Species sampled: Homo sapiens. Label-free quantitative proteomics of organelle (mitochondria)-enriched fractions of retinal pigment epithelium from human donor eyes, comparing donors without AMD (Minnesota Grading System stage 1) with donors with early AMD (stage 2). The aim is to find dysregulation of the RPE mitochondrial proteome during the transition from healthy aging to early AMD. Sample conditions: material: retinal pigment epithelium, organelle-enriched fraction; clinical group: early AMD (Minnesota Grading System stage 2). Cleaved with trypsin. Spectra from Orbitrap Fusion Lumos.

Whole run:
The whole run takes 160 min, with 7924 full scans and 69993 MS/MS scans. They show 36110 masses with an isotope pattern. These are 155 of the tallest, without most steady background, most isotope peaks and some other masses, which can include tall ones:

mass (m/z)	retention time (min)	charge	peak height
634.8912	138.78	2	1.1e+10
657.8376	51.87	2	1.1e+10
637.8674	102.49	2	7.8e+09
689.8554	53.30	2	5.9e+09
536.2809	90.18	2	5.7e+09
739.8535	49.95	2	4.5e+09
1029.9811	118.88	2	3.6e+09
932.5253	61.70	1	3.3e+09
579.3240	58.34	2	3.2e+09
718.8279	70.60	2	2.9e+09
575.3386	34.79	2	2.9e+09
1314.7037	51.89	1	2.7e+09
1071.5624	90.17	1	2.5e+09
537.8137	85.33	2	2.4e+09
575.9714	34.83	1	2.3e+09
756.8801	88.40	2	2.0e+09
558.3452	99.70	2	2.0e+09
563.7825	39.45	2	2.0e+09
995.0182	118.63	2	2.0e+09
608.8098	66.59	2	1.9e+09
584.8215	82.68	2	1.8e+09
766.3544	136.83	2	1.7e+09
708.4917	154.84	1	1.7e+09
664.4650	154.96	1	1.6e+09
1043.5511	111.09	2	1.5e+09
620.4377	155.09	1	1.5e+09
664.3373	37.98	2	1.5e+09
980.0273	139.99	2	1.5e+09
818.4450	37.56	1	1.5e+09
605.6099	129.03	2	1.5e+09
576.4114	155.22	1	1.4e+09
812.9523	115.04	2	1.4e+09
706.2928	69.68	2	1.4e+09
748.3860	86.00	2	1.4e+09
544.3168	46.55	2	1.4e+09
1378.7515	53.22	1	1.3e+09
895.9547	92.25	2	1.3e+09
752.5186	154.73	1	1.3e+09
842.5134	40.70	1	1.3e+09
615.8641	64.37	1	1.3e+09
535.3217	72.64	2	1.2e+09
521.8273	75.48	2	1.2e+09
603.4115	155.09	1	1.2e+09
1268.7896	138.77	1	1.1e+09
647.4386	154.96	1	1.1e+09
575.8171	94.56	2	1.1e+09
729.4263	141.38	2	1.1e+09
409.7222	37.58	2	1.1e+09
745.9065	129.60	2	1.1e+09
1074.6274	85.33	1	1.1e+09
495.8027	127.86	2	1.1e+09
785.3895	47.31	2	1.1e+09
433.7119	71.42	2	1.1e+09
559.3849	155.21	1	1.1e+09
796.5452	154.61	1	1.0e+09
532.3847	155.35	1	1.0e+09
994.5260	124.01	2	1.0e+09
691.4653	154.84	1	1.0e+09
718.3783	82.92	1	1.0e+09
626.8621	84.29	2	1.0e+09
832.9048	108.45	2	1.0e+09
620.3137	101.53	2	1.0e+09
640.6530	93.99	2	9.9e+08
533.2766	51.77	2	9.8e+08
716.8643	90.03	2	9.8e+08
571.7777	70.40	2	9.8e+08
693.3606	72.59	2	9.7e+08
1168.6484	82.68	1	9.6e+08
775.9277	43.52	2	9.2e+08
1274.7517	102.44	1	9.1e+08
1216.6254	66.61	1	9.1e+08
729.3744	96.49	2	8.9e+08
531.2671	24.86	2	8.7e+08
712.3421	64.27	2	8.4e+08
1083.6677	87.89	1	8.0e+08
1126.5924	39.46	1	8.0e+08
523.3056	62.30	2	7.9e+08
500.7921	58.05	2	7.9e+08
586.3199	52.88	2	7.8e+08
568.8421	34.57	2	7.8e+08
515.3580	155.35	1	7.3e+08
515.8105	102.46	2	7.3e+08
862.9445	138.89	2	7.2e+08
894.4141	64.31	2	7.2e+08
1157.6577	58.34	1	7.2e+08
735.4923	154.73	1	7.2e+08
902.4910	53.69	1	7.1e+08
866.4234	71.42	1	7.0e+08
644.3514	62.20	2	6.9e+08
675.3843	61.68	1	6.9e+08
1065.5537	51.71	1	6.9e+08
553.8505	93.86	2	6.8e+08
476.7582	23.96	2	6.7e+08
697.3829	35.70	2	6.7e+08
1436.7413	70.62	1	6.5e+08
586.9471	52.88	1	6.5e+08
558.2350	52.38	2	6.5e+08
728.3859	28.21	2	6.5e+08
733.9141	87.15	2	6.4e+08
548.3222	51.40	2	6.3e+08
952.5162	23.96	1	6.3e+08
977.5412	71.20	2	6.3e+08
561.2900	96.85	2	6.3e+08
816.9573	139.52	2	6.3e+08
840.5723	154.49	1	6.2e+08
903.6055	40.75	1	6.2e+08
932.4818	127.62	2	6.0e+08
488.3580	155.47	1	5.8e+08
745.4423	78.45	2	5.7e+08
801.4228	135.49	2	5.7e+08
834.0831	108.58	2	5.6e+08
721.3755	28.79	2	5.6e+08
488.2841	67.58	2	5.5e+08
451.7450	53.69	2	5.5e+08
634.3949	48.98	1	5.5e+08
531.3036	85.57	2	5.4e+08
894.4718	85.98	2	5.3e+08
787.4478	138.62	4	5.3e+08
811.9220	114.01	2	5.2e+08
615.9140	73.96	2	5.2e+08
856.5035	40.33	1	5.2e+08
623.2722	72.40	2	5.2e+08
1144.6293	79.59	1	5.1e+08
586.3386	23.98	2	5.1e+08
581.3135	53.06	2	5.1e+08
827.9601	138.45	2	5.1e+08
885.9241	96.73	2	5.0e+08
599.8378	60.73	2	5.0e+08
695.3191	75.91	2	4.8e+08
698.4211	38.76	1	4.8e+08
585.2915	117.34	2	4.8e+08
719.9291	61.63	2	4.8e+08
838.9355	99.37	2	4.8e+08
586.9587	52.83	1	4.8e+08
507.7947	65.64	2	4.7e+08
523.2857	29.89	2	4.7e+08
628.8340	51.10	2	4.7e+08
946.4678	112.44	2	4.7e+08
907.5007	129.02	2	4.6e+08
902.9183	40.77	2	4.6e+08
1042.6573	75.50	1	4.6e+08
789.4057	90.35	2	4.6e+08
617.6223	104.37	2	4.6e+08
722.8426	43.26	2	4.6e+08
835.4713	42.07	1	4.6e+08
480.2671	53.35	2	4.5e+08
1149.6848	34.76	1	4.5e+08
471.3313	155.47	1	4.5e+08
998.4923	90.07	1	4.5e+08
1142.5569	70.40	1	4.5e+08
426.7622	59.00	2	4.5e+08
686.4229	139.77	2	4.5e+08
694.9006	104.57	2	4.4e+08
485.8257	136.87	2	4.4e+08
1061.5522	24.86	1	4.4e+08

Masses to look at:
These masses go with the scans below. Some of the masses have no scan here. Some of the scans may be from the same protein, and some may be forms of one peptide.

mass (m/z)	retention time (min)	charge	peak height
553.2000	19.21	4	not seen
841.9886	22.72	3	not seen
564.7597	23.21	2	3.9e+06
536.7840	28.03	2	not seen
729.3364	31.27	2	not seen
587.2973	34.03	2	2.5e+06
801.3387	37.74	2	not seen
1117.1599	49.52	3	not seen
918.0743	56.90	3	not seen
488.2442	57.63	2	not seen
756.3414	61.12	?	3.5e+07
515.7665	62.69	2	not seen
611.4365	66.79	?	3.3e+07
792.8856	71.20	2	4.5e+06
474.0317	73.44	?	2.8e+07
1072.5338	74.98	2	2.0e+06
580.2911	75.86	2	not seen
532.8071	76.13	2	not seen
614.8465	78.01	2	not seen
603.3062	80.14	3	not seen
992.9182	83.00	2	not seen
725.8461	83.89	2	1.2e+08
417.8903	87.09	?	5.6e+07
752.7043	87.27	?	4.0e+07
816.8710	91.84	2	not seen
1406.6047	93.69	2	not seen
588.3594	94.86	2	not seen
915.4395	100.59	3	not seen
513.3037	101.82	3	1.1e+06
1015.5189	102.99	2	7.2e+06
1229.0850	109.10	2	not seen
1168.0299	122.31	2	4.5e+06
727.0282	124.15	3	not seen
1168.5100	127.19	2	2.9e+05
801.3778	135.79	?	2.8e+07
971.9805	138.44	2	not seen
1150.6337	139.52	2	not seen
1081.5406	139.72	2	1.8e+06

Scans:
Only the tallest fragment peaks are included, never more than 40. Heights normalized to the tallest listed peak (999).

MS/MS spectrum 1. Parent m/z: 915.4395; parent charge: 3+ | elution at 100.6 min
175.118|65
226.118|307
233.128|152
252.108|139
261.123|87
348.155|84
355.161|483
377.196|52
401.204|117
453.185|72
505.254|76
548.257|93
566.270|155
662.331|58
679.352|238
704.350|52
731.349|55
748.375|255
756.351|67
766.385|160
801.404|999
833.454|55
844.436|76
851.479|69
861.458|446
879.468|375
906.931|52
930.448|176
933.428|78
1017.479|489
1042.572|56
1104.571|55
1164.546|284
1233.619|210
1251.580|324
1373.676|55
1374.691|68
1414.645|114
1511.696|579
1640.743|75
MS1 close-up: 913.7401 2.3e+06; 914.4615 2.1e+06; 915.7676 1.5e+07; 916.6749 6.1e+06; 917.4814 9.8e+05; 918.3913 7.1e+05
Peptide matches:
#1 NHNSLLSLPQEPYSFSEPAQQAMR, 99%
Source protein: Lysosomal alpha-glucosidase (GAA, P10253)
What each peak is: 175.12 y(1) | 226.12 int(PQ) | 233.13 int(PY-CO) | 252.11 b(2) | 261.12 int(PY) | 348.16 int(PYS) | 355.16 int(PQE) | 377.20 y(3) | 401.20 y(7)^2 | 453.19 b(4) | 505.25 y(4) | 548.26 b(5)-H2O | 566.27 b(5) | 662.33 b(6)-NH3 | 679.35 b(6) | 704.35 y(6) | 748.38 b(7)-H2O | 756.35 y(13)^2 | 766.39 b(7) | 801.40 y(7) | 851.48 a(8) | 861.46 b(8)-H2O | 879.47 b(8) | 930.45 y(8) | 933.43 y(16)^2 | 1017.48 y(9) | 1104.57 b(10) | 1164.55 y(10) | 1233.62 b(11) | 1251.58 y(11) | 1414.65 y(12) | 1511.70 y(13) | 1640.74 y(14)

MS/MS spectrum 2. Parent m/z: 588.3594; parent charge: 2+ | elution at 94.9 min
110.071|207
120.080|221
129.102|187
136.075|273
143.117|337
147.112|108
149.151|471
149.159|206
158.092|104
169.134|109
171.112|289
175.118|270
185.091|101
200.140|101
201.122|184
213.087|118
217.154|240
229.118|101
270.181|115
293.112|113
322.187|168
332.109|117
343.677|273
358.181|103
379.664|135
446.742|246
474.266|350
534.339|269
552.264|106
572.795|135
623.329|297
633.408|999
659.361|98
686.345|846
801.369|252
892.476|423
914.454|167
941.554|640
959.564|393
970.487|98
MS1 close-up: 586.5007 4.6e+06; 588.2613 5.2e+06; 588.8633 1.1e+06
Peptide matches:
#1 VALLHVPAGTVV, 75%
Source protein: Patatin-like phospholipase domain-containing protein 7 (PNPLA7, Q6ZV29), if the peptide is right
What each peak is: 110.07 H immonium | 143.12 a(2) | 171.11 b(2) | 217.15 y(2) | 534.34 b(5) | 633.41 b(6) | 941.55 b(10)-H2O | 959.56 b(10)

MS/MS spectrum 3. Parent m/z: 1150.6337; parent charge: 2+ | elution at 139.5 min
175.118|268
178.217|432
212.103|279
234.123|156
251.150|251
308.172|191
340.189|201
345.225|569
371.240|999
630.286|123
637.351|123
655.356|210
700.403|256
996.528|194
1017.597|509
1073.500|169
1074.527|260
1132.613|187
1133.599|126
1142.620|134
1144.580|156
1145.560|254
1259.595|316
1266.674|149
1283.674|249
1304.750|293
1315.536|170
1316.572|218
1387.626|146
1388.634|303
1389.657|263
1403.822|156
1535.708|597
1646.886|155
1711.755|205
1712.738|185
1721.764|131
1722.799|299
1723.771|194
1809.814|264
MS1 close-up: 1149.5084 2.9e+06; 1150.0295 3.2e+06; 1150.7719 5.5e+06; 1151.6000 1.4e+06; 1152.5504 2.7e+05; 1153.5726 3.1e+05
Peptide matches:
#1 IHGFTVNQVTSVPELFLTAVK, 90%
Source protein: Presequence protease, mitochondrial (PITRM1, Q5JRX3)
What each peak is: 251.15 b(2) | 308.17 b(3) | 340.19 int(PEL) | 637.35 b(6)-H2O | 655.36 b(6) | 996.53 b(9) | 1017.60 y(9) | 1283.67 b(12) | 1304.75 y(12) | 1403.82 y(13)

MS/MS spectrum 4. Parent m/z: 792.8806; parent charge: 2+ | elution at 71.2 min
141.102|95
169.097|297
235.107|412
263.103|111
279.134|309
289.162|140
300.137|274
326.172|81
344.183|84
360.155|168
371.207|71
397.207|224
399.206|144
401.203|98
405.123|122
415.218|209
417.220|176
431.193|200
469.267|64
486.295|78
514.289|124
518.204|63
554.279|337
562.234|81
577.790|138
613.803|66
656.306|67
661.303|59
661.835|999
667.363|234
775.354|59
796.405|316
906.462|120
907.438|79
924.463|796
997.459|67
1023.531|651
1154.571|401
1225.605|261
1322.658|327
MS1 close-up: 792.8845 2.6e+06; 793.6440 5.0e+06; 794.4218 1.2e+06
Peptide matches:
#1 DFPAMVQELHQGGR, 99%
Source protein: Lysosomal alpha-glucosidase (GAA, P10253)
What each peak is: 141.10 int(PA-CO) | 169.10 int(PA) | 235.11 a(2) | 263.10 b(2) | 289.16 y(3) | 300.14 int(PAM) | 360.16 b(3) | 399.21 y(4)-H2O | 417.22 y(4) | 431.19 b(4) | 554.28 y(5) | 562.23 b(5) | 577.79 y(10)^2 | 656.31 int(PAMVQE) | 661.30 b(6) | 661.84 y(12)^2 | 667.36 y(6) | 796.41 y(7) | 906.46 y(8)-H2O | 907.44 y(8)-NH3 | 924.46 y(8) | 1023.53 y(9) | 1154.57 y(10) | 1225.61 y(11) | 1322.66 y(12)

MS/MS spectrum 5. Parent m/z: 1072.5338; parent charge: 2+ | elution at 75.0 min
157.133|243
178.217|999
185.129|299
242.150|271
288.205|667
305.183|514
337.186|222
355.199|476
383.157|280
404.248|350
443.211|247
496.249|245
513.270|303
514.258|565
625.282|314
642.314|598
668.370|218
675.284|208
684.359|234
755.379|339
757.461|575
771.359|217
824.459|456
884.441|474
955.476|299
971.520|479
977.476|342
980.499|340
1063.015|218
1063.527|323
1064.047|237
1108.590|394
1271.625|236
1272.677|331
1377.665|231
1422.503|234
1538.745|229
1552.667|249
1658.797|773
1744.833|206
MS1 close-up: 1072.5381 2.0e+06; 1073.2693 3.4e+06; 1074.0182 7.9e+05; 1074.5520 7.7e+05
Peptide matches:
#1 ALSTIGESNYHFGVTYVGTK, 99%
Source protein: Mitochondrial import receptor subunit TOM40 homolog (TOMM40, O96008)
What each peak is: 157.13 a(2) | 185.13 b(2) | 305.18 y(3) | 355.20 b(4)-H2O | 404.25 y(4) | 668.37 y(6) | 684.36 y(12)-H2O^2 | 824.46 y(8) | 971.52 y(9) | 980.50 y(18)^2 | 1063.53 prec-H2O^2 | 1064.05 prec-NH3^2 | 1108.59 y(10) | 1271.63 y(11) | 1377.67 b(13) | 1658.80 y(15)

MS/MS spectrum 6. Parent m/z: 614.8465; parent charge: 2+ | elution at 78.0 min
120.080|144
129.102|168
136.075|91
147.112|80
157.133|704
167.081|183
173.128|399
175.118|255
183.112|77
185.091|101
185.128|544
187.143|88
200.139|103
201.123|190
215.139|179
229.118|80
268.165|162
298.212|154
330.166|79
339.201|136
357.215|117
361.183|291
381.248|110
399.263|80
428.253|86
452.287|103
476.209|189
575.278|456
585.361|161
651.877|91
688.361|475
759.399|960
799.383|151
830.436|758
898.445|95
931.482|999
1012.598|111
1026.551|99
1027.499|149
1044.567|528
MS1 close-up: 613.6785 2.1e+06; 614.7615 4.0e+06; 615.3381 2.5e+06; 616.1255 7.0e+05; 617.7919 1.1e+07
Peptide matches:
#1 AILTAAIVDADR, 99%
Source protein: Serine/threonine-protein kinase MRCK beta (CDC42BPB, Q9Y5S2)
What each peak is: 157.13 a(2) | 175.12 y(1) | 185.13 b(2) | 187.14 int(LT-CO) | 215.14 int(LT) | 298.21 b(3) | 357.22 int(LTAA) | 361.18 y(3) | 381.25 b(4)-H2O | 399.26 b(4) | 452.29 b(5)-H2O | 476.21 y(4) | 575.28 y(5) | 688.36 y(6) | 759.40 y(7) | 830.44 y(8) | 931.48 y(9) | 1026.55 y(10)-H2O | 1044.57 y(10)

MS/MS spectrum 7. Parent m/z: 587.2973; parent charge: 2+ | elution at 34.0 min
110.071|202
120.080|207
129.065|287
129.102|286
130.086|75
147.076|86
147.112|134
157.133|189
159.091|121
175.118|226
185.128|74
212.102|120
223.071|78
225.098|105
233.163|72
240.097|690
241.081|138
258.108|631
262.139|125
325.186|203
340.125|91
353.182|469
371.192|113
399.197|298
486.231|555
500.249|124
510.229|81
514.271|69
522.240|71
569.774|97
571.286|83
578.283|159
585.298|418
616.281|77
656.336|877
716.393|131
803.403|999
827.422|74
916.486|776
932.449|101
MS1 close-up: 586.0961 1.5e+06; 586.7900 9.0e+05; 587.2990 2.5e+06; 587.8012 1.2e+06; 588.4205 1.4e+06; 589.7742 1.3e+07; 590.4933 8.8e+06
Peptide matches:
#1 EQLFAVSHDK, 99%
Source protein: Presequence protease, mitochondrial (PITRM1, Q5JRX3)
What each peak is: 110.07 H immonium | 120.08 F immonium | 129.10 y(1)-H2O | 130.09 y(1)-NH3 | 147.11 y(1) | 225.10 int(SH) | 240.10 b(2)-H2O | 241.08 b(2)-NH3 | 258.11 b(2) | 262.14 y(2) | 340.13 int(SHD) | 353.18 b(3)-H2O | 371.19 b(3) | 399.20 y(3) | 486.23 y(4) | 500.25 b(4)-H2O | 571.29 b(5)-H2O | 585.30 y(5) | 656.34 y(6) | 803.40 y(7) | 916.49 y(8)

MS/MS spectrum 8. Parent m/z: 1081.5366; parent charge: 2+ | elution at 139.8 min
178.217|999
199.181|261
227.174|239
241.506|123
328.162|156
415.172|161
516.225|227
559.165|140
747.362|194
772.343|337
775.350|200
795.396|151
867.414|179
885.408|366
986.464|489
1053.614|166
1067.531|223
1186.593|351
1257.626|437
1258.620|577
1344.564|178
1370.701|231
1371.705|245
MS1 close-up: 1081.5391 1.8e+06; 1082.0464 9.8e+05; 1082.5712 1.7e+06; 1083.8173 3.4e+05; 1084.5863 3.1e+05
Peptide matches:
#1 YTLNNWLATVTLGQAGMHAT, 90%
Source protein: Mitochondrial import receptor subunit TOM40 homolog (TOMM40, O96008)
What each peak is: 328.16 y(3) | 415.17 int(NNW) | 516.23 y(5) | 772.34 y(8) | 775.35 b(6)-NH3 | 867.41 y(9)-H2O | 885.41 y(9) | 986.46 y(10) | 1067.53 y(11)-H2O | 1186.59 y(12) | 1257.63 y(13) | 1258.62 y(13) iso1 | 1370.70 y(14) | 1371.71 y(14) iso1

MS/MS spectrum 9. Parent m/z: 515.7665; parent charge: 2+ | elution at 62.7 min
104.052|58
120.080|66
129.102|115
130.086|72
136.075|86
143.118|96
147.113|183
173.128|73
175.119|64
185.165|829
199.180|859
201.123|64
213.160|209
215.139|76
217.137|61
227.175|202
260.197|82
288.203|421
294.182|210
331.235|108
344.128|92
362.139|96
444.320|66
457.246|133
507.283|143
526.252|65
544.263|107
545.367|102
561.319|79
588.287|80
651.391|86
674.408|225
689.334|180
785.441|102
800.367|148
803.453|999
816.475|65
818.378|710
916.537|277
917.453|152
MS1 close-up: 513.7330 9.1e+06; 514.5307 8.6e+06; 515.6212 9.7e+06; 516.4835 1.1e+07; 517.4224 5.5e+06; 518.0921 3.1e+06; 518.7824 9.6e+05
Peptide matches:
#1 LVETMYFK, 99%
Source protein: Transmembrane protein 135 (TMEM135, Q86UB9)
What each peak is: 104.05 M immonium | 120.08 F immonium | 129.10 y(1)-H2O | 130.09 y(1)-NH3 | 136.08 Y immonium | 147.11 y(1) | 185.17 a(2) | 213.16 b(2) | 294.18 y(2) | 344.13 int(ETM-H2O) | 362.14 int(ETM) | 457.25 y(3) | 588.29 y(4) | 689.33 y(5) | 800.37 y(6)-H2O | 818.38 y(6) | 917.45 y(7)
Another precursor seems to contribute: IIEETLALK [z=2] - 227.18 b(2) | 260.20 y(2) | 331.24 y(3) | 444.32 y(4) | 545.37 y(5) | 674.41 y(6) | 803.45 y(7) | 916.54 y(8)

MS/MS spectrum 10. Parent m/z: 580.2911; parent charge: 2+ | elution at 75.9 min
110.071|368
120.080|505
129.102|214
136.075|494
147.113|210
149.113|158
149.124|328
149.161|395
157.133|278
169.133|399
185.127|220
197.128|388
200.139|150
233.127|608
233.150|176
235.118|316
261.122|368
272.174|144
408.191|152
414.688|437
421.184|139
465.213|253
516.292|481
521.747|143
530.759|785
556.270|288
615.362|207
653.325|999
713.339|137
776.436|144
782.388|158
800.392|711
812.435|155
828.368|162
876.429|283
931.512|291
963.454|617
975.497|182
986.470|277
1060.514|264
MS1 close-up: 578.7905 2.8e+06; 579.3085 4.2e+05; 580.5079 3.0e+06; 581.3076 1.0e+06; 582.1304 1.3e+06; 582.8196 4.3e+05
Peptide matches:
#1 VPYFPHADTI, 99%
Source protein: Transmembrane protein 135 (TMEM135, Q86UB9)
What each peak is: 110.07 H immonium | 120.08 F immonium | 136.08 Y immonium | 169.13 a(2) | 197.13 b(2) | 233.13 int(PY-CO) | 233.15 y(2) | 235.12 int(PH) | 261.12 int(PY) | 408.19 int(PYF) | 421.18 int(PHAD) | 530.76 y(9)^2 | 556.27 y(5) | 653.33 y(6) | 713.34 int(PYFPHA) | 782.39 y(7)-H2O | 800.39 y(7) | 963.45 y(8) | 1060.51 y(9)

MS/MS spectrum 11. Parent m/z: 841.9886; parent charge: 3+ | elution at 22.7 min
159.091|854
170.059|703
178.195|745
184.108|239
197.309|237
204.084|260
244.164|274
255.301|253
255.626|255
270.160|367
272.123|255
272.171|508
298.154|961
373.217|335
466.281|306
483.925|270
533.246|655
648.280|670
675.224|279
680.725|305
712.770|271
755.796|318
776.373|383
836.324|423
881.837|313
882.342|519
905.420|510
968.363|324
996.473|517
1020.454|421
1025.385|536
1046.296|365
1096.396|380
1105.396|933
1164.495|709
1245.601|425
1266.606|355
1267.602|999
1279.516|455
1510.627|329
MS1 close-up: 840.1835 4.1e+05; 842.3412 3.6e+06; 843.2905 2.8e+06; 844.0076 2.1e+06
Peptide matches:
#1 WKC(cam)DGDHDC(cam)ADGSDEKDC(cam)TPR, 99%
Source protein: Prolow-density lipoprotein receptor-related protein 1 (LRP1, Q07954)
What each peak is: 159.09 W immonium | 272.17 y(2) | 298.15 b(2)-NH3 | 373.22 y(3) | 533.25 y(4) | 648.28 y(5) | 680.73 b(11)^2 | 755.80 y(13)^2 | 776.37 y(6) | 836.32 prec-NH3^3 | 881.84 y(15)^2 | 882.34 y(15)^2 iso1 | 905.42 y(7) | 1020.45 y(8) | 1025.39 y(18)^2 | 1096.40 y(19)-H2O^2 | 1105.40 y(19)^2 | 1164.50 y(10) | 1279.52 y(11)

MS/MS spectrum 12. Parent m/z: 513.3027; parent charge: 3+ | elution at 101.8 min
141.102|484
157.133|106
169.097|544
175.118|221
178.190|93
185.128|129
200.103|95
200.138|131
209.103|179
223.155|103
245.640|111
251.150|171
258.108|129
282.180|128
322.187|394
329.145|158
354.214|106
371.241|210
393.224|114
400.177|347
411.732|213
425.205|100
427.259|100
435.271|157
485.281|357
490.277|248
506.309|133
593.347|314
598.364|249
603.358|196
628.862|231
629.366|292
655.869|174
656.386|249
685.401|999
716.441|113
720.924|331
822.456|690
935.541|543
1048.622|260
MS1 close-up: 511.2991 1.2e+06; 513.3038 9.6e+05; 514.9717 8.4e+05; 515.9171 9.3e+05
Peptide matches:
#1 PAIAHLIHSLNPVR, 99%
Source protein: Probable serine carboxypeptidase CPVL (CPVL, Q9H3G5)
What each peak is: 141.10 a(2) | 157.13 int(AI-CO) | 169.10 b(2) | 175.12 y(1) | 185.13 int(AI) | 209.10 int(AH) | 223.16 int(HL-CO) | 245.64 b(5)^2 | 251.15 int(HL) | 282.18 b(3) | 322.19 int(IAH) | 354.21 y(3)-NH3 | 371.24 y(3) | 393.22 int(AIAH) | 411.73 y(7)^2 | 427.26 b(8)^2 | 435.27 int(IAHL) | 485.28 y(4) | 490.28 b(5) | 593.35 y(10)^2 | 598.36 y(5) | 603.36 b(6) | 628.86 y(11)^2 | 629.37 y(11)^2 iso1 | 685.40 y(6) | 716.44 b(7) | 720.92 y(13)^2 | 822.46 y(7) | 935.54 y(8) | 1048.62 y(9)

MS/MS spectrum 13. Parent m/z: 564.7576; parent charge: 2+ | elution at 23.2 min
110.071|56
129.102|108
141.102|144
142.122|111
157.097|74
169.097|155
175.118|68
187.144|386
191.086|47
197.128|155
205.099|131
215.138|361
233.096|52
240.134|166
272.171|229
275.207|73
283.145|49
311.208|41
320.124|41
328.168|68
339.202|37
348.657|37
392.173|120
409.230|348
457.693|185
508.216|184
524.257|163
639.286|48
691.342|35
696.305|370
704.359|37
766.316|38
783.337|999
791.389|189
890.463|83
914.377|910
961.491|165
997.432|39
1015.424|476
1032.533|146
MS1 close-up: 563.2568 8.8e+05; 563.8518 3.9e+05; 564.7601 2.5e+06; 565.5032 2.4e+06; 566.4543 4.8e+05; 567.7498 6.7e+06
Peptide matches:
#1 ITMSGDDHPR, 99%
Source protein: Prolow-density lipoprotein receptor-related protein 1 (LRP1, Q07954)
What each peak is: 110.07 H immonium | 175.12 y(1) | 187.14 a(2) | 197.13 b(2)-H2O | 205.10 int(TM-CO) | 215.14 b(2) | 233.10 int(TM) | 272.17 y(2) | 320.12 int(TMS) | 328.17 b(3)-H2O | 348.66 y(6)^2 | 392.17 y(7)^2 | 409.23 y(3) | 457.69 y(8)^2 | 508.22 y(9)^2 | 524.26 y(4) | 639.29 y(5) | 696.31 y(6) | 766.32 y(7)-NH3 | 783.34 y(7) | 914.38 y(8) | 1015.42 y(9)

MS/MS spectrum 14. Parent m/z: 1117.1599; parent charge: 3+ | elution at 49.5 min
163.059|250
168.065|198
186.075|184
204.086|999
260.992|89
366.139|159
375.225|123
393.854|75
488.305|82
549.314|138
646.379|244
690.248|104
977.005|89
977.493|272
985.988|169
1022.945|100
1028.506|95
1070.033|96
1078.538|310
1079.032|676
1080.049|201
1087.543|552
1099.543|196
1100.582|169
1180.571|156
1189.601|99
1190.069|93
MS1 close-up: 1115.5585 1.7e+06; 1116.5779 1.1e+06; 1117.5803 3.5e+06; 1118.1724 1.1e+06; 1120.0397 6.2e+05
Peptide matches:
#1 QAIHVGN(HexNAc2Hex6)QTFNDGTIVEK, 90%
Source protein: Probable serine carboxypeptidase CPVL (CPVL, Q9H3G5)
What each peak is: 168.07 ox HexNAc-2H2O | 186.08 ox HexNAc-H2O | 204.09 ox HexNAc | 366.14 ox HexHexNAc | 375.23 y(3) | 488.31 y(4) | 549.31 b(5) | 646.38 y(6) | 985.99 Y0^2 | 1078.54 b(10)-H2O | 1087.54 Y1^2

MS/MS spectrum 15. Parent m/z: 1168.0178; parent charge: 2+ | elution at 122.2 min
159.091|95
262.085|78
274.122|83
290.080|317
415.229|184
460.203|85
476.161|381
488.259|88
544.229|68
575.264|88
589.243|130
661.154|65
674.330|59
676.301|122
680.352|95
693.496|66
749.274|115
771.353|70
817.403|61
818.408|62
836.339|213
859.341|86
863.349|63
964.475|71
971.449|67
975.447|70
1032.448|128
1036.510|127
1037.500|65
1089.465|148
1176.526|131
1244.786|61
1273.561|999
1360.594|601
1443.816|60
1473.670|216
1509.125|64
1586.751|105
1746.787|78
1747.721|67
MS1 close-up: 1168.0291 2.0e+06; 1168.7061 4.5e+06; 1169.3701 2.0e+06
Peptide matches:
#1 C(cam)EWLC(cam)LLSPSGPVC(cam)TC(cam)PNGK, 99%
Source protein: Prolow-density lipoprotein receptor-related protein 1 (LRP1, Q07954)
What each peak is: 159.09 W immonium | 262.09 a(2) | 274.12 int(LC(cam)) | 290.08 b(2) | 415.23 y(4) | 460.20 int(WLC(cam)) | 476.16 b(3) | 575.26 y(5) | 589.24 b(4) | 676.30 y(6) | 749.27 b(5) | 836.34 y(7) | 975.45 b(7) | 1032.45 y(9) | 1089.47 y(10) | 1176.53 y(11) | 1273.56 y(12) | 1360.59 y(13) | 1473.67 y(14) | 1586.75 y(15) | 1746.79 y(16)

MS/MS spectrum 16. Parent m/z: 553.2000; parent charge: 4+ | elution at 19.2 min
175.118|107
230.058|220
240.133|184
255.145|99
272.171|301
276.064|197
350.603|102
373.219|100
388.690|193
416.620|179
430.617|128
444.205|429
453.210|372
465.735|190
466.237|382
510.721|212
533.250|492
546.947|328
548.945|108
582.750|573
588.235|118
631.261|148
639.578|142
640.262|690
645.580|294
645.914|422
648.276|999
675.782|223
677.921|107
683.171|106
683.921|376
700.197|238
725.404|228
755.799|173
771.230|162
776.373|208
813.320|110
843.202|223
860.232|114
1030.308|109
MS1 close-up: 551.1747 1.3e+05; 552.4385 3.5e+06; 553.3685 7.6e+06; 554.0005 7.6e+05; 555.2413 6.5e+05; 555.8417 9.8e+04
Against scan 11, the neutral mass is about 314.17 Da lighter. The peaks in common include that scan's y(2), y(3), y(4), y(5), y(6) and y(13)^2.
Peptide matches:
#1 C(cam)DGDHDC(cam)ADGSDEKDC(cam)TPR, 99%
Source protein: Prolow-density lipoprotein receptor-related protein 1 (LRP1, Q07954)
What each peak is: 175.12 y(1) | 255.15 y(2)-NH3 | 272.17 y(2) | 276.06 b(2) | 350.60 b(6)^2 | 373.22 y(3) | 388.69 y(6)^2 | 430.62 b(7)^2 | 444.21 y(7)-H2O^2 | 453.21 y(7)^2 | 510.72 y(8)^2 | 533.25 y(4) | 548.95 prec-NH3^4 | 582.75 y(10)^2 | 588.24 y(15)^3 | 640.26 y(11)^2 | 645.58 y(17)^3 | 645.91 y(17)^3 iso1 | 648.28 y(5) | 675.78 y(12)^2 | 683.92 y(18)^3 | 700.20 b(6) | 755.80 y(13)^2 | 776.37 y(6) | 860.23 b(7)

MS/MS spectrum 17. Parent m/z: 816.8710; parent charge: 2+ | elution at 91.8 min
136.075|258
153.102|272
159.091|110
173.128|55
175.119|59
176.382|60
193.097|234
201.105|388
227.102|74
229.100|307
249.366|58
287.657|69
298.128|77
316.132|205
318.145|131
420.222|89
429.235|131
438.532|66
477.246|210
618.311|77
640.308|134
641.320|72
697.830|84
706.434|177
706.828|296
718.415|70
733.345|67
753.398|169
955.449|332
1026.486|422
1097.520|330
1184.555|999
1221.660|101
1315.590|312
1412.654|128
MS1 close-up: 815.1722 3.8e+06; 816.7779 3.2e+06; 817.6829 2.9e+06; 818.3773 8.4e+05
Peptide matches:
#1 GYPMSAASDLYGSWK, 99%
Source protein: Visual pigment-like receptor peropsin (RRH, O14718)
What each peak is: 136.08 Y immonium | 159.09 W immonium | 193.10 a(2) | 201.11 int(PM-CO) | 229.10 int(PM) | 316.13 int(PMS) | 318.15 b(3) | 420.22 y(3) | 477.25 y(4) | 640.31 y(5) | 697.83 y(13)-H2O^2 | 706.83 y(13)^2 | 753.40 y(6) | 955.45 y(8) | 1026.49 y(9) | 1097.52 y(10) | 1184.56 y(11) | 1315.59 y(12) | 1412.65 y(13)

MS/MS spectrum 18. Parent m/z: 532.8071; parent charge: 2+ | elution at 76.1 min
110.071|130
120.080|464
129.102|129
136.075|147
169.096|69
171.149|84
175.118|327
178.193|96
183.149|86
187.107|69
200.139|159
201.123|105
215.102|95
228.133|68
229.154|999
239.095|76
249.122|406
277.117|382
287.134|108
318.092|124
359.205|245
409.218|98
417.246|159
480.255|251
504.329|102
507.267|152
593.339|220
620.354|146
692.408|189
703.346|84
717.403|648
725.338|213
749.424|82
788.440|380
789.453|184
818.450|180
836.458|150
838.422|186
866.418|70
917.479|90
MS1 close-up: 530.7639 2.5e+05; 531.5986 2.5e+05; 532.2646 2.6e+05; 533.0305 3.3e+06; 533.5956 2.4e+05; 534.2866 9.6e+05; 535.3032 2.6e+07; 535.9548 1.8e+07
Peptide matches:
#1 ASLHALVGSPI, 99%
Source protein: Acyl-coenzyme A thioesterase 1 (ACOT1, Q86TX2) (or a close relative)
What each peak is: 110.07 H immonium | 229.15 y(2) | 409.22 b(4) | 480.26 b(5) | 593.34 b(6) | 692.41 b(7) | 749.42 b(8) | 818.45 b(9)-H2O | 836.46 b(9)

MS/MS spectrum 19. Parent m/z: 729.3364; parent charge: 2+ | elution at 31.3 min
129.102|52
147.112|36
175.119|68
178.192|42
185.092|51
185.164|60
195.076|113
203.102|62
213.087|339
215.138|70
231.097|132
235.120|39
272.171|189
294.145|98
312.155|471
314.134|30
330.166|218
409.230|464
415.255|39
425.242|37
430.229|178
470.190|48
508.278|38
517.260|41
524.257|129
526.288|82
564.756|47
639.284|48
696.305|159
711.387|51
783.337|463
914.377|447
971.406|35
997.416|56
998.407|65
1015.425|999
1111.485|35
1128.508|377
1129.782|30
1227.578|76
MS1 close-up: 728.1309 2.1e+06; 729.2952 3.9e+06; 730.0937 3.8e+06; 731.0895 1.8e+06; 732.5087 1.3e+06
Compared with scan 13, this peptide measures about 329.16 Da heavier. The peaks in common include scan 13's y(2), y(3), y(4), y(5), y(6), y(7), y(8) and y(9).
Peptide matches:
#1 ETVITMSGDDHPR, 99%
Source protein: Prolow-density lipoprotein receptor-related protein 1 (LRP1, Q07954)
What each peak is: 175.12 y(1) | 203.10 a(2) | 213.09 b(2)-H2O | 215.14 int(IT) | 231.10 b(2) | 235.12 int(HP) | 272.17 y(2) | 312.16 b(3)-H2O | 330.17 b(3) | 409.23 y(3) | 415.26 int(TVIT) | 425.24 b(4)-H2O | 524.26 y(4) | 526.29 b(5)-H2O | 564.76 y(10)^2 | 639.28 y(5) | 696.31 y(6) | 783.34 y(7) | 914.38 y(8) | 997.42 y(9)-H2O | 998.41 y(9)-NH3 | 1015.43 y(9) | 1111.49 y(10)-NH3 | 1128.51 y(10) | 1227.58 y(11)

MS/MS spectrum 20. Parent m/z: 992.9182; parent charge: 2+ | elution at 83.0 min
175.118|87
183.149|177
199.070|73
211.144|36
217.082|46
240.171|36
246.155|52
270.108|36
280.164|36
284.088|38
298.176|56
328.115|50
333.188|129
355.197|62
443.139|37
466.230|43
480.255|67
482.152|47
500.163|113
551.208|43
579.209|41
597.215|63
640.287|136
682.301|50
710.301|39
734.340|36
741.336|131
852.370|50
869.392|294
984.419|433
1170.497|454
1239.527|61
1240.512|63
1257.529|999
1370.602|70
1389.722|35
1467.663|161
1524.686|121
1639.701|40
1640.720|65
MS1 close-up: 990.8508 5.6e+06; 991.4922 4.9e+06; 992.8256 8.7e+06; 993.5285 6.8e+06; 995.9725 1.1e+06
Peptide matches: not identified

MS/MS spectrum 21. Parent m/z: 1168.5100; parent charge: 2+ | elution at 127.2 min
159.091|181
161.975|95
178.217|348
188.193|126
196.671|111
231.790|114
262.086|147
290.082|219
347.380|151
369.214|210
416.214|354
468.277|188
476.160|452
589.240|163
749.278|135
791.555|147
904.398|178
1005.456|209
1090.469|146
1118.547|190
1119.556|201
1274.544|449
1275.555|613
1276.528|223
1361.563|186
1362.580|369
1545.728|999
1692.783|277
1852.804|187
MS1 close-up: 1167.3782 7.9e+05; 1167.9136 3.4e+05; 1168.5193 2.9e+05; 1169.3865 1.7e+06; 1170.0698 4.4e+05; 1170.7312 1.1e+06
Relative to scan 15, the neutral mass is about 0.98 Da heavier. Shared peaks include scan 15's b(2), b(3), b(4) and b(5). Moved by the same mass: scan 15's y(4) to 416.21, y(10) to 1090.47, y(12) to 1274.54, y(13) to 1361.56.
Peptide matches:
#1 C(cam)EWLC(cam)LLSPSGPVC(cam)TC(cam)PN(deam)GK, 75%
Source protein: Prolow-density lipoprotein receptor-related protein 1 (LRP1, Q07954), if the peptide is right
What each peak is: 159.09 W immonium | 262.09 a(2) | 290.08 b(2) | 416.21 y(4) | 476.16 b(3) | 589.24 b(4) | 749.28 b(5) | 1090.47 y(10) | 1274.54 y(12) | 1275.56 y(12) iso1 | 1361.56 y(13)

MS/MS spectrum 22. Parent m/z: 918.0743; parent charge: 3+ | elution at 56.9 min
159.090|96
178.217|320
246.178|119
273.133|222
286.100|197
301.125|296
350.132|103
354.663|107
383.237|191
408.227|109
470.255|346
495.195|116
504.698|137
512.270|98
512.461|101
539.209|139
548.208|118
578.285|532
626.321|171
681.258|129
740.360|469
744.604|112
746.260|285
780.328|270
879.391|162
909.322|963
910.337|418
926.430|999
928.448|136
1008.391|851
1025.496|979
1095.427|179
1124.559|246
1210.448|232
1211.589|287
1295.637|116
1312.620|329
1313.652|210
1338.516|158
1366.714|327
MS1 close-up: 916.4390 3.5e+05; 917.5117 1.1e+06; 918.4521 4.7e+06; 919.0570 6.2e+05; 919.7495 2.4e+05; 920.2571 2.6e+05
Peptide matches:
#1 HYTGDDGYVSDTETSVVWNNEHVK, 99%
Source protein: Procollagen galactosyltransferase 1 (COLGALT1, Q8NBJ5)
What each peak is: 159.09 W immonium | 246.18 y(2) | 273.13 a(2) | 301.13 b(2) | 383.24 y(3) | 504.70 b(9)^2 | 512.27 y(4) | 539.21 b(10)-H2O^2 | 548.21 b(10)^2 | 626.32 y(5) | 740.36 y(6) | 746.26 b(7) | 909.32 b(8) | 926.43 y(7) | 1008.39 b(9) | 1025.50 y(8) | 1095.43 b(10) | 1124.56 y(9) | 1210.45 b(11) | 1211.59 y(10) | 1295.64 y(11)-NH3

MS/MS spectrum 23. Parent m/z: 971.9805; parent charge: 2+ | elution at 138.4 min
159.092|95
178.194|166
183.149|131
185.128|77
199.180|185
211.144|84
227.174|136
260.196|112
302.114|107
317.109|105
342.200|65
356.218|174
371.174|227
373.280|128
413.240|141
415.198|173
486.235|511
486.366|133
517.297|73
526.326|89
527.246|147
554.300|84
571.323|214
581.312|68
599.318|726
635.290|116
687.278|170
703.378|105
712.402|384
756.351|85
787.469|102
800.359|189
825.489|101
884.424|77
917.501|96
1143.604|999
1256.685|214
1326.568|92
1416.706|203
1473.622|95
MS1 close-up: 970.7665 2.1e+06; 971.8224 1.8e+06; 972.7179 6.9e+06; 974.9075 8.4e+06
Peptide matches:
#1 SGGDPLC(cam)IPELTWEQLK, 99%
Source protein: Presequence protease, mitochondrial (PITRM1, Q5JRX3)
What each peak is: 159.09 W immonium | 260.20 y(2) | 317.11 b(4) | 371.17 int(PLC(cam)) | 517.30 y(4) | 527.25 b(6) | 581.31 int(PLC(cam)IP) | 687.28 b(7) | 703.38 y(5) | 756.35 int(PELTWE) | 800.36 b(8) | 917.50 y(7) | 1143.60 y(9) | 1256.69 y(10) | 1416.71 y(11)

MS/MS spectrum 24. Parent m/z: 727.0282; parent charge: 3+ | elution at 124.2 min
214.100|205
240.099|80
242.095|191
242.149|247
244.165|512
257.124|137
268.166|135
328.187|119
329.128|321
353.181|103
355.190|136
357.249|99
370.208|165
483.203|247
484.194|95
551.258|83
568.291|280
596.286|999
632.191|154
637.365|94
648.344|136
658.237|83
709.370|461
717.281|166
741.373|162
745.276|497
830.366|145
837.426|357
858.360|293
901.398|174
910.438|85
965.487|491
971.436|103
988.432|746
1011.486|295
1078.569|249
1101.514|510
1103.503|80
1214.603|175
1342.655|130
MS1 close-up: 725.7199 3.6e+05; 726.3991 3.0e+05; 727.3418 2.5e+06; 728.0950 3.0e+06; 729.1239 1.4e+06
Peptide matches:
#1 QMS(-h2o)PGIIQQLLSC(cam)SC(cam)HLPK, 60%
Source protein: Zinc transporter ZIP12 (SLC39A12, Q504Y0), if the peptide is right
What each peak is: 242.10 b(2)-H2O | 242.15 int(IQ) | 244.17 y(2) | 257.12 int(QQ) | 268.17 int(PGI) | 329.13 b(3) | 357.25 y(3) | 370.21 int(IQQ) | 483.20 b(5) | 551.26 y(9)^2 | 568.29 a(6) | 596.29 b(6) | 637.37 int(PGIIQQ) | 709.37 b(7) | 741.37 y(6) | 837.43 b(8) | 901.40 y(7) | 965.49 b(9) | 988.43 y(8) | 1078.57 b(10) | 1101.51 y(9) | 1214.60 y(10) | 1342.66 y(11)

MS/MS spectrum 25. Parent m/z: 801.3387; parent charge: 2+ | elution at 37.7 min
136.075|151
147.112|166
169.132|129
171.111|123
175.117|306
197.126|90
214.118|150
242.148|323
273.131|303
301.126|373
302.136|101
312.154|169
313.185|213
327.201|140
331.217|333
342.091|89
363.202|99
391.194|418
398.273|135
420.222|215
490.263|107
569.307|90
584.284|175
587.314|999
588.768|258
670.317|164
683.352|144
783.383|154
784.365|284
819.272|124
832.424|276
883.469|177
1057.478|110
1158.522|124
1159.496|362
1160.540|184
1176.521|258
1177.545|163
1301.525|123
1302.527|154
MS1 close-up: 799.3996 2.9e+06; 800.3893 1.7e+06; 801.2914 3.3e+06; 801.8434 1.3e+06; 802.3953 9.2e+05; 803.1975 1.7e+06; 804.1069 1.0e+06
Peptide matches:
#1 HYEDNC(cam)ISYC(cam)IK, 99%
Source protein: Transmembrane protein 135 (TMEM135, Q86UB9)
What each peak is: 136.08 Y immonium | 147.11 y(1) | 273.13 a(2) | 301.13 b(2) | 420.22 y(3) | 670.32 y(5) | 819.27 b(6) | 1057.48 y(8) | 1301.53 y(10) | 1302.53 y(10) iso1

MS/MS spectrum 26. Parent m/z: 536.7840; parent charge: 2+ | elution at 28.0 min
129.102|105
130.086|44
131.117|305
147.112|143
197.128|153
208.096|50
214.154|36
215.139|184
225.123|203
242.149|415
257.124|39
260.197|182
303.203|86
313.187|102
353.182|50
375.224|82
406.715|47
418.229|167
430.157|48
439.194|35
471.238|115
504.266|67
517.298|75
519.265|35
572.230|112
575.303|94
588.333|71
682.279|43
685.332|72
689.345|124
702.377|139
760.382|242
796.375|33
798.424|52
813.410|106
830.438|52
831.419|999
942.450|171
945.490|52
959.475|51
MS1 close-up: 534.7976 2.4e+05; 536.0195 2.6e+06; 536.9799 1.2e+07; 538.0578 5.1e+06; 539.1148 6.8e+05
Peptide matches:
#1 LQAANAEDIK, 99%
Source protein: Nucleobindin-1 (NUCB1, Q02818)
What each peak is: 129.10 y(1)-H2O | 130.09 y(1)-NH3 | 147.11 y(1) | 214.15 a(2) | 225.12 b(2)-NH3 | 242.15 b(2) | 257.12 int(AAN) | 260.20 y(2) | 313.19 b(3) | 375.22 y(3) | 430.16 int(NAED) | 471.24 y(9)-H2O^2 | 504.27 y(4) | 575.30 y(5) | 689.35 y(6) | 760.38 y(7) | 813.41 y(8)-H2O | 831.42 y(8) | 942.45 y(9)-NH3 | 959.48 y(9)

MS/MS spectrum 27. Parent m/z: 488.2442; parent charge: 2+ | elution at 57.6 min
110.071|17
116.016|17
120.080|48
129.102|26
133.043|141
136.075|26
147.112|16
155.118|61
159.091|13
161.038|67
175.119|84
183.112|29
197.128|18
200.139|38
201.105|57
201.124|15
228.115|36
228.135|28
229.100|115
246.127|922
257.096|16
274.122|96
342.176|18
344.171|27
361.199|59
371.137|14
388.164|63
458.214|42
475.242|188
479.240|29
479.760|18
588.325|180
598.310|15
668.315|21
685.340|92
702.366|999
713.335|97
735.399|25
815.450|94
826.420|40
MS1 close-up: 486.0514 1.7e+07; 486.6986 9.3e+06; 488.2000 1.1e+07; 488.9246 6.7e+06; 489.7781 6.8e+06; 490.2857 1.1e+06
Peptide matches:
#1 C(cam)ININWR, 99%
Source protein: Prolow-density lipoprotein receptor-related protein 1 (LRP1, Q07954)
What each peak is: 133.04 a(1) | 159.09 W immonium | 175.12 y(1) | 200.14 int(IN-CO) | 228.14 int(IN) | 246.13 a(2) | 274.12 b(2) | 342.18 int(NIN) | 344.17 y(2)-NH3 | 361.20 y(2) | 371.14 b(3)-NH3 | 388.16 b(3) | 458.21 y(3)-NH3 | 475.24 y(3) | 479.24 prec-H2O^2 | 588.33 y(4) | 685.34 y(5)-NH3 | 702.37 y(5) | 815.45 y(6)

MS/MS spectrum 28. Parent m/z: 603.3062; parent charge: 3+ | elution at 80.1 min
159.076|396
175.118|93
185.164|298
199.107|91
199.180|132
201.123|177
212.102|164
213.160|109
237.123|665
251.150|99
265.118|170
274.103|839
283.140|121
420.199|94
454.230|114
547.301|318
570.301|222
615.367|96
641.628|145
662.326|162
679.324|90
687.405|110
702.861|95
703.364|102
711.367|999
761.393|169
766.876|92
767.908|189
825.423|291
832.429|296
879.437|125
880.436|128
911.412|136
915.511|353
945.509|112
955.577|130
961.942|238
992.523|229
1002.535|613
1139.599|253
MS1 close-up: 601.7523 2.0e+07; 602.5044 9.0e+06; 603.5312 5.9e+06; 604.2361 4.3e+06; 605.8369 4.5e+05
Peptide matches:
#1 SADLPNAHGLAVDWVSR, 99%
Source protein: Prolow-density lipoprotein receptor-related protein 1 (LRP1, Q07954)
What each peak is: 159.08 b(2) | 175.12 y(1) | 212.10 int(PN) | 274.10 b(3) | 283.14 int(PNA) | 420.20 int(PNAH) | 547.30 y(4) | 570.30 y(10)^2 | 662.33 y(5) | 711.37 y(13)^2 | 761.39 y(6) | 767.91 y(14)^2 | 825.42 y(15)^2 | 832.43 y(7) | 945.51 y(8) | 1002.54 y(9) | 1139.60 y(10)

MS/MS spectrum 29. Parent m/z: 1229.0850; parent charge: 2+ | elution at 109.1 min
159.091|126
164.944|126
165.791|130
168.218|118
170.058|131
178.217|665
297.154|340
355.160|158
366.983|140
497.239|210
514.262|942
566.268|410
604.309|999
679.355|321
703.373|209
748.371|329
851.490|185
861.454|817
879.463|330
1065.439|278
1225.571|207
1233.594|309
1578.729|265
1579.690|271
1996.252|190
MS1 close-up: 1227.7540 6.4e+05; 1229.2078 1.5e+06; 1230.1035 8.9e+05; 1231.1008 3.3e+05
Against scan 1, the neutral mass is about 287.14 Da lighter. Shared peaks include scan 1's b(5), b(6) and b(8). Moved by the same mass: that scan's y(7) to 514.26 (y(5) here).
Peptide matches:
#1 NHNSLLSLPQEPYSFSEPAQQA, 60%
Source protein: Lysosomal alpha-glucosidase (GAA, P10253), if the peptide is right
What each peak is: 297.15 int(PAQ) | 355.16 int(PQE) | 497.24 y(5)-NH3 | 514.26 y(5) | 566.27 b(5) | 679.36 b(6) | 748.37 b(7)-H2O | 861.45 b(8)-H2O | 879.46 b(8) | 1578.73 y(14)

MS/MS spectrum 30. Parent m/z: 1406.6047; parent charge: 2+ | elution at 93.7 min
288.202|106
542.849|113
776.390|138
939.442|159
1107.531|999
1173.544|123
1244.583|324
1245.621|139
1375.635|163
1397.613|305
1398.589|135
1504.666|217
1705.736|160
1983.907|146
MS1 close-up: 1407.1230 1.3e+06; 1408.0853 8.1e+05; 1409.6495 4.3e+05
Peptide matches:
#1 EFGDTGEGWETVEMHPAYTEEELR, 90%
Source protein: Nucleobindin-1 (NUCB1, Q02818)
What each peak is: 288.20 y(2) | 776.39 y(6) | 939.44 y(7) | 1107.53 y(9) | 1244.58 y(10) | 1375.64 y(11) | 1397.61 prec-H2O^2 | 1504.67 y(12)

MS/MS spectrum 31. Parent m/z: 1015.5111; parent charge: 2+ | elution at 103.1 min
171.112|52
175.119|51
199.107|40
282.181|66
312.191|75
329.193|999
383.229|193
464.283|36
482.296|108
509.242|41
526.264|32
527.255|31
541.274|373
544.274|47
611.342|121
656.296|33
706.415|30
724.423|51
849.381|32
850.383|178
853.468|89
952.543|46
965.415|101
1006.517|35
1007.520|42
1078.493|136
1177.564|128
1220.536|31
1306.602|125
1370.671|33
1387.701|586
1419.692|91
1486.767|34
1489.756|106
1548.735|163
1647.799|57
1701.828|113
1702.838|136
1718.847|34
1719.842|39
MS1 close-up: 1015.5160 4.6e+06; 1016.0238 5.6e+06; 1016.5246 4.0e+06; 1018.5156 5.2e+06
Peptide matches:
#1 TPLAVELEVLDGHDPDPGR, 99%
Source protein: Acyl-coenzyme A thioesterase 1 (ACOT1, Q86TX2) (or a close relative)
What each peak is: 171.11 a(2) | 175.12 y(1) | 199.11 b(2) | 282.18 int(PLA) | 312.19 b(3) | 329.19 y(3) | 383.23 b(4) | 464.28 b(5)-H2O | 482.30 b(5) | 541.27 y(5) | 611.34 b(6) | 656.30 y(6) | 706.42 b(7)-H2O | 724.42 b(7) | 850.38 y(8) | 853.47 b(8) | 952.54 b(9) | 965.42 y(9) | 1006.52 prec-H2O^2 | 1078.49 y(10) | 1177.56 y(11) | 1306.60 y(12) | 1419.69 y(13) | 1489.76 b(14) | 1548.74 y(14) | 1647.80 y(15) | 1701.83 b(16) | 1702.84 b(16) iso1 | 1718.85 y(16) | 1719.84 y(16) iso1

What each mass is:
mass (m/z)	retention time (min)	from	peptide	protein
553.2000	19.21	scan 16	C(cam)DGDHDC(cam)ADGSDEKDC(cam)TPR	LRP1
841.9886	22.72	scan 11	WKC(cam)DGDHDC(cam)ADGSDEKDC(cam)TPR	LRP1
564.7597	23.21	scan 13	ITMSGDDHPR	LRP1
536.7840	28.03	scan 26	LQAANAEDIK	NUCB1
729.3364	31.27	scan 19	ETVITMSGDDHPR	LRP1
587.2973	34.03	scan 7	EQLFAVSHDK	PITRM1
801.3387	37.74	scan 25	HYEDNC(cam)ISYC(cam)IK	TMEM135
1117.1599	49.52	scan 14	QAIHVGN(HexNAc2Hex6)QTFNDGTIVEK	CPVL
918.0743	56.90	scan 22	HYTGDDGYVSDTETSVVWNNEHVK	COLGALT1
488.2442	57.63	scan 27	C(cam)ININWR	LRP1
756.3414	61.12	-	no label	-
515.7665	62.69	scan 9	LVETMYFK	TMEM135
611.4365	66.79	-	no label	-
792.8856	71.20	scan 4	DFPAMVQELHQGGR	GAA
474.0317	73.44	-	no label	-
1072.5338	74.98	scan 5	ALSTIGESNYHFGVTYVGTK	TOMM40
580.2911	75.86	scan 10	VPYFPHADTI	TMEM135
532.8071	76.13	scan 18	ASLHALVGSPI	ACOT1 (or a close relative)
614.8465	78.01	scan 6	AILTAAIVDADR	CDC42BPB
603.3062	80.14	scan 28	SADLPNAHGLAVDWVSR	LRP1
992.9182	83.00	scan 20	no label	-
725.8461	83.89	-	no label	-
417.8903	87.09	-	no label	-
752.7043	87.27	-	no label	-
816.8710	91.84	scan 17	GYPMSAASDLYGSWK	RRH
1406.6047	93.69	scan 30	EFGDTGEGWETVEMHPAYTEEELR	NUCB1
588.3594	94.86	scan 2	VALLHVPAGTVV (uncertain)	PNPLA7, if the peptide is right
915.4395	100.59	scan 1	NHNSLLSLPQEPYSFSEPAQQAMR	GAA
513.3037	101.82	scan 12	PAIAHLIHSLNPVR	CPVL
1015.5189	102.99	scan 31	TPLAVELEVLDGHDPDPGR	ACOT1 (or a close relative)
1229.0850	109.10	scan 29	NHNSLLSLPQEPYSFSEPAQQA (uncertain)	GAA, if the peptide is right
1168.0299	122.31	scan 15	C(cam)EWLC(cam)LLSPSGPVC(cam)TC(cam)PNGK	LRP1
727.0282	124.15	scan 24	QMS(-h2o)PGIIQQLLSC(cam)SC(cam)HLPK (uncertain)	SLC39A12, if the peptide is right
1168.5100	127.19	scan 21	C(cam)EWLC(cam)LLSPSGPVC(cam)TC(cam)PN(deam)GK (uncertain)	LRP1, if the peptide is right
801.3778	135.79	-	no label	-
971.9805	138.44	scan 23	SGGDPLC(cam)IPELTWEQLK	PITRM1
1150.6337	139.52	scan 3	IHGFTVNQVTSVPELFLTAVK	PITRM1
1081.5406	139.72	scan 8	YTLNNWLATVTLGQAGMHAT	TOMM40

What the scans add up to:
- Scans 1 and 4: 2 peptides of Lysosomal alpha-glucosidase (GAA, P10253). These scans cover residues 423-436 and 673-696 of its 952 residues. Scan 29 may belong here too.
- Scans 3, 7 and 23: 3 peptides of Presequence protease, mitochondrial (PITRM1, Q5JRX3). These scans cover residues 46-66, 235-251 and 991-1000 of its 1037 residues.
- Scans 5 and 8: 2 peptides of Mitochondrial import receptor subunit TOM40 homolog (TOMM40, O96008). These scans cover residues 120-139 and 254-273 of its 361 residues.
- Scans 9, 10 and 25: 3 peptides of Transmembrane protein 135 (TMEM135, Q86UB9). These scans cover residues 245-256, 357-364 and 371-380 of its 458 residues.
- Scans 11, 13, 15, 16, 19, 27 and 28: 7 peptides of Prolow-density lipoprotein receptor-related protein 1 (LRP1, Q07954). These scans cover residues 989-995, 1654-1670, 2323-2335, 3592-3612 and 4156-4175 of its 4544 residues. Scan 21 may belong here too.
- Scans 12 and 14: 2 peptides of Probable serine carboxypeptidase CPVL (CPVL, Q9H3G5). These scans cover residues 211-224 and 340-357 of its 476 residues.
- Scans 18 and 31: 2 peptides of Acyl-coenzyme A thioesterase 1 (ACOT1, Q86TX2). These scans cover residues 100-118 and 372-382 of its 421 residues. Each could also come from a close relative.
- Scans 26 and 30: 2 peptides of Nucleobindin-1 (NUCB1, Q02818). These scans cover residues 72-81 and 325-348 of its 461 residues.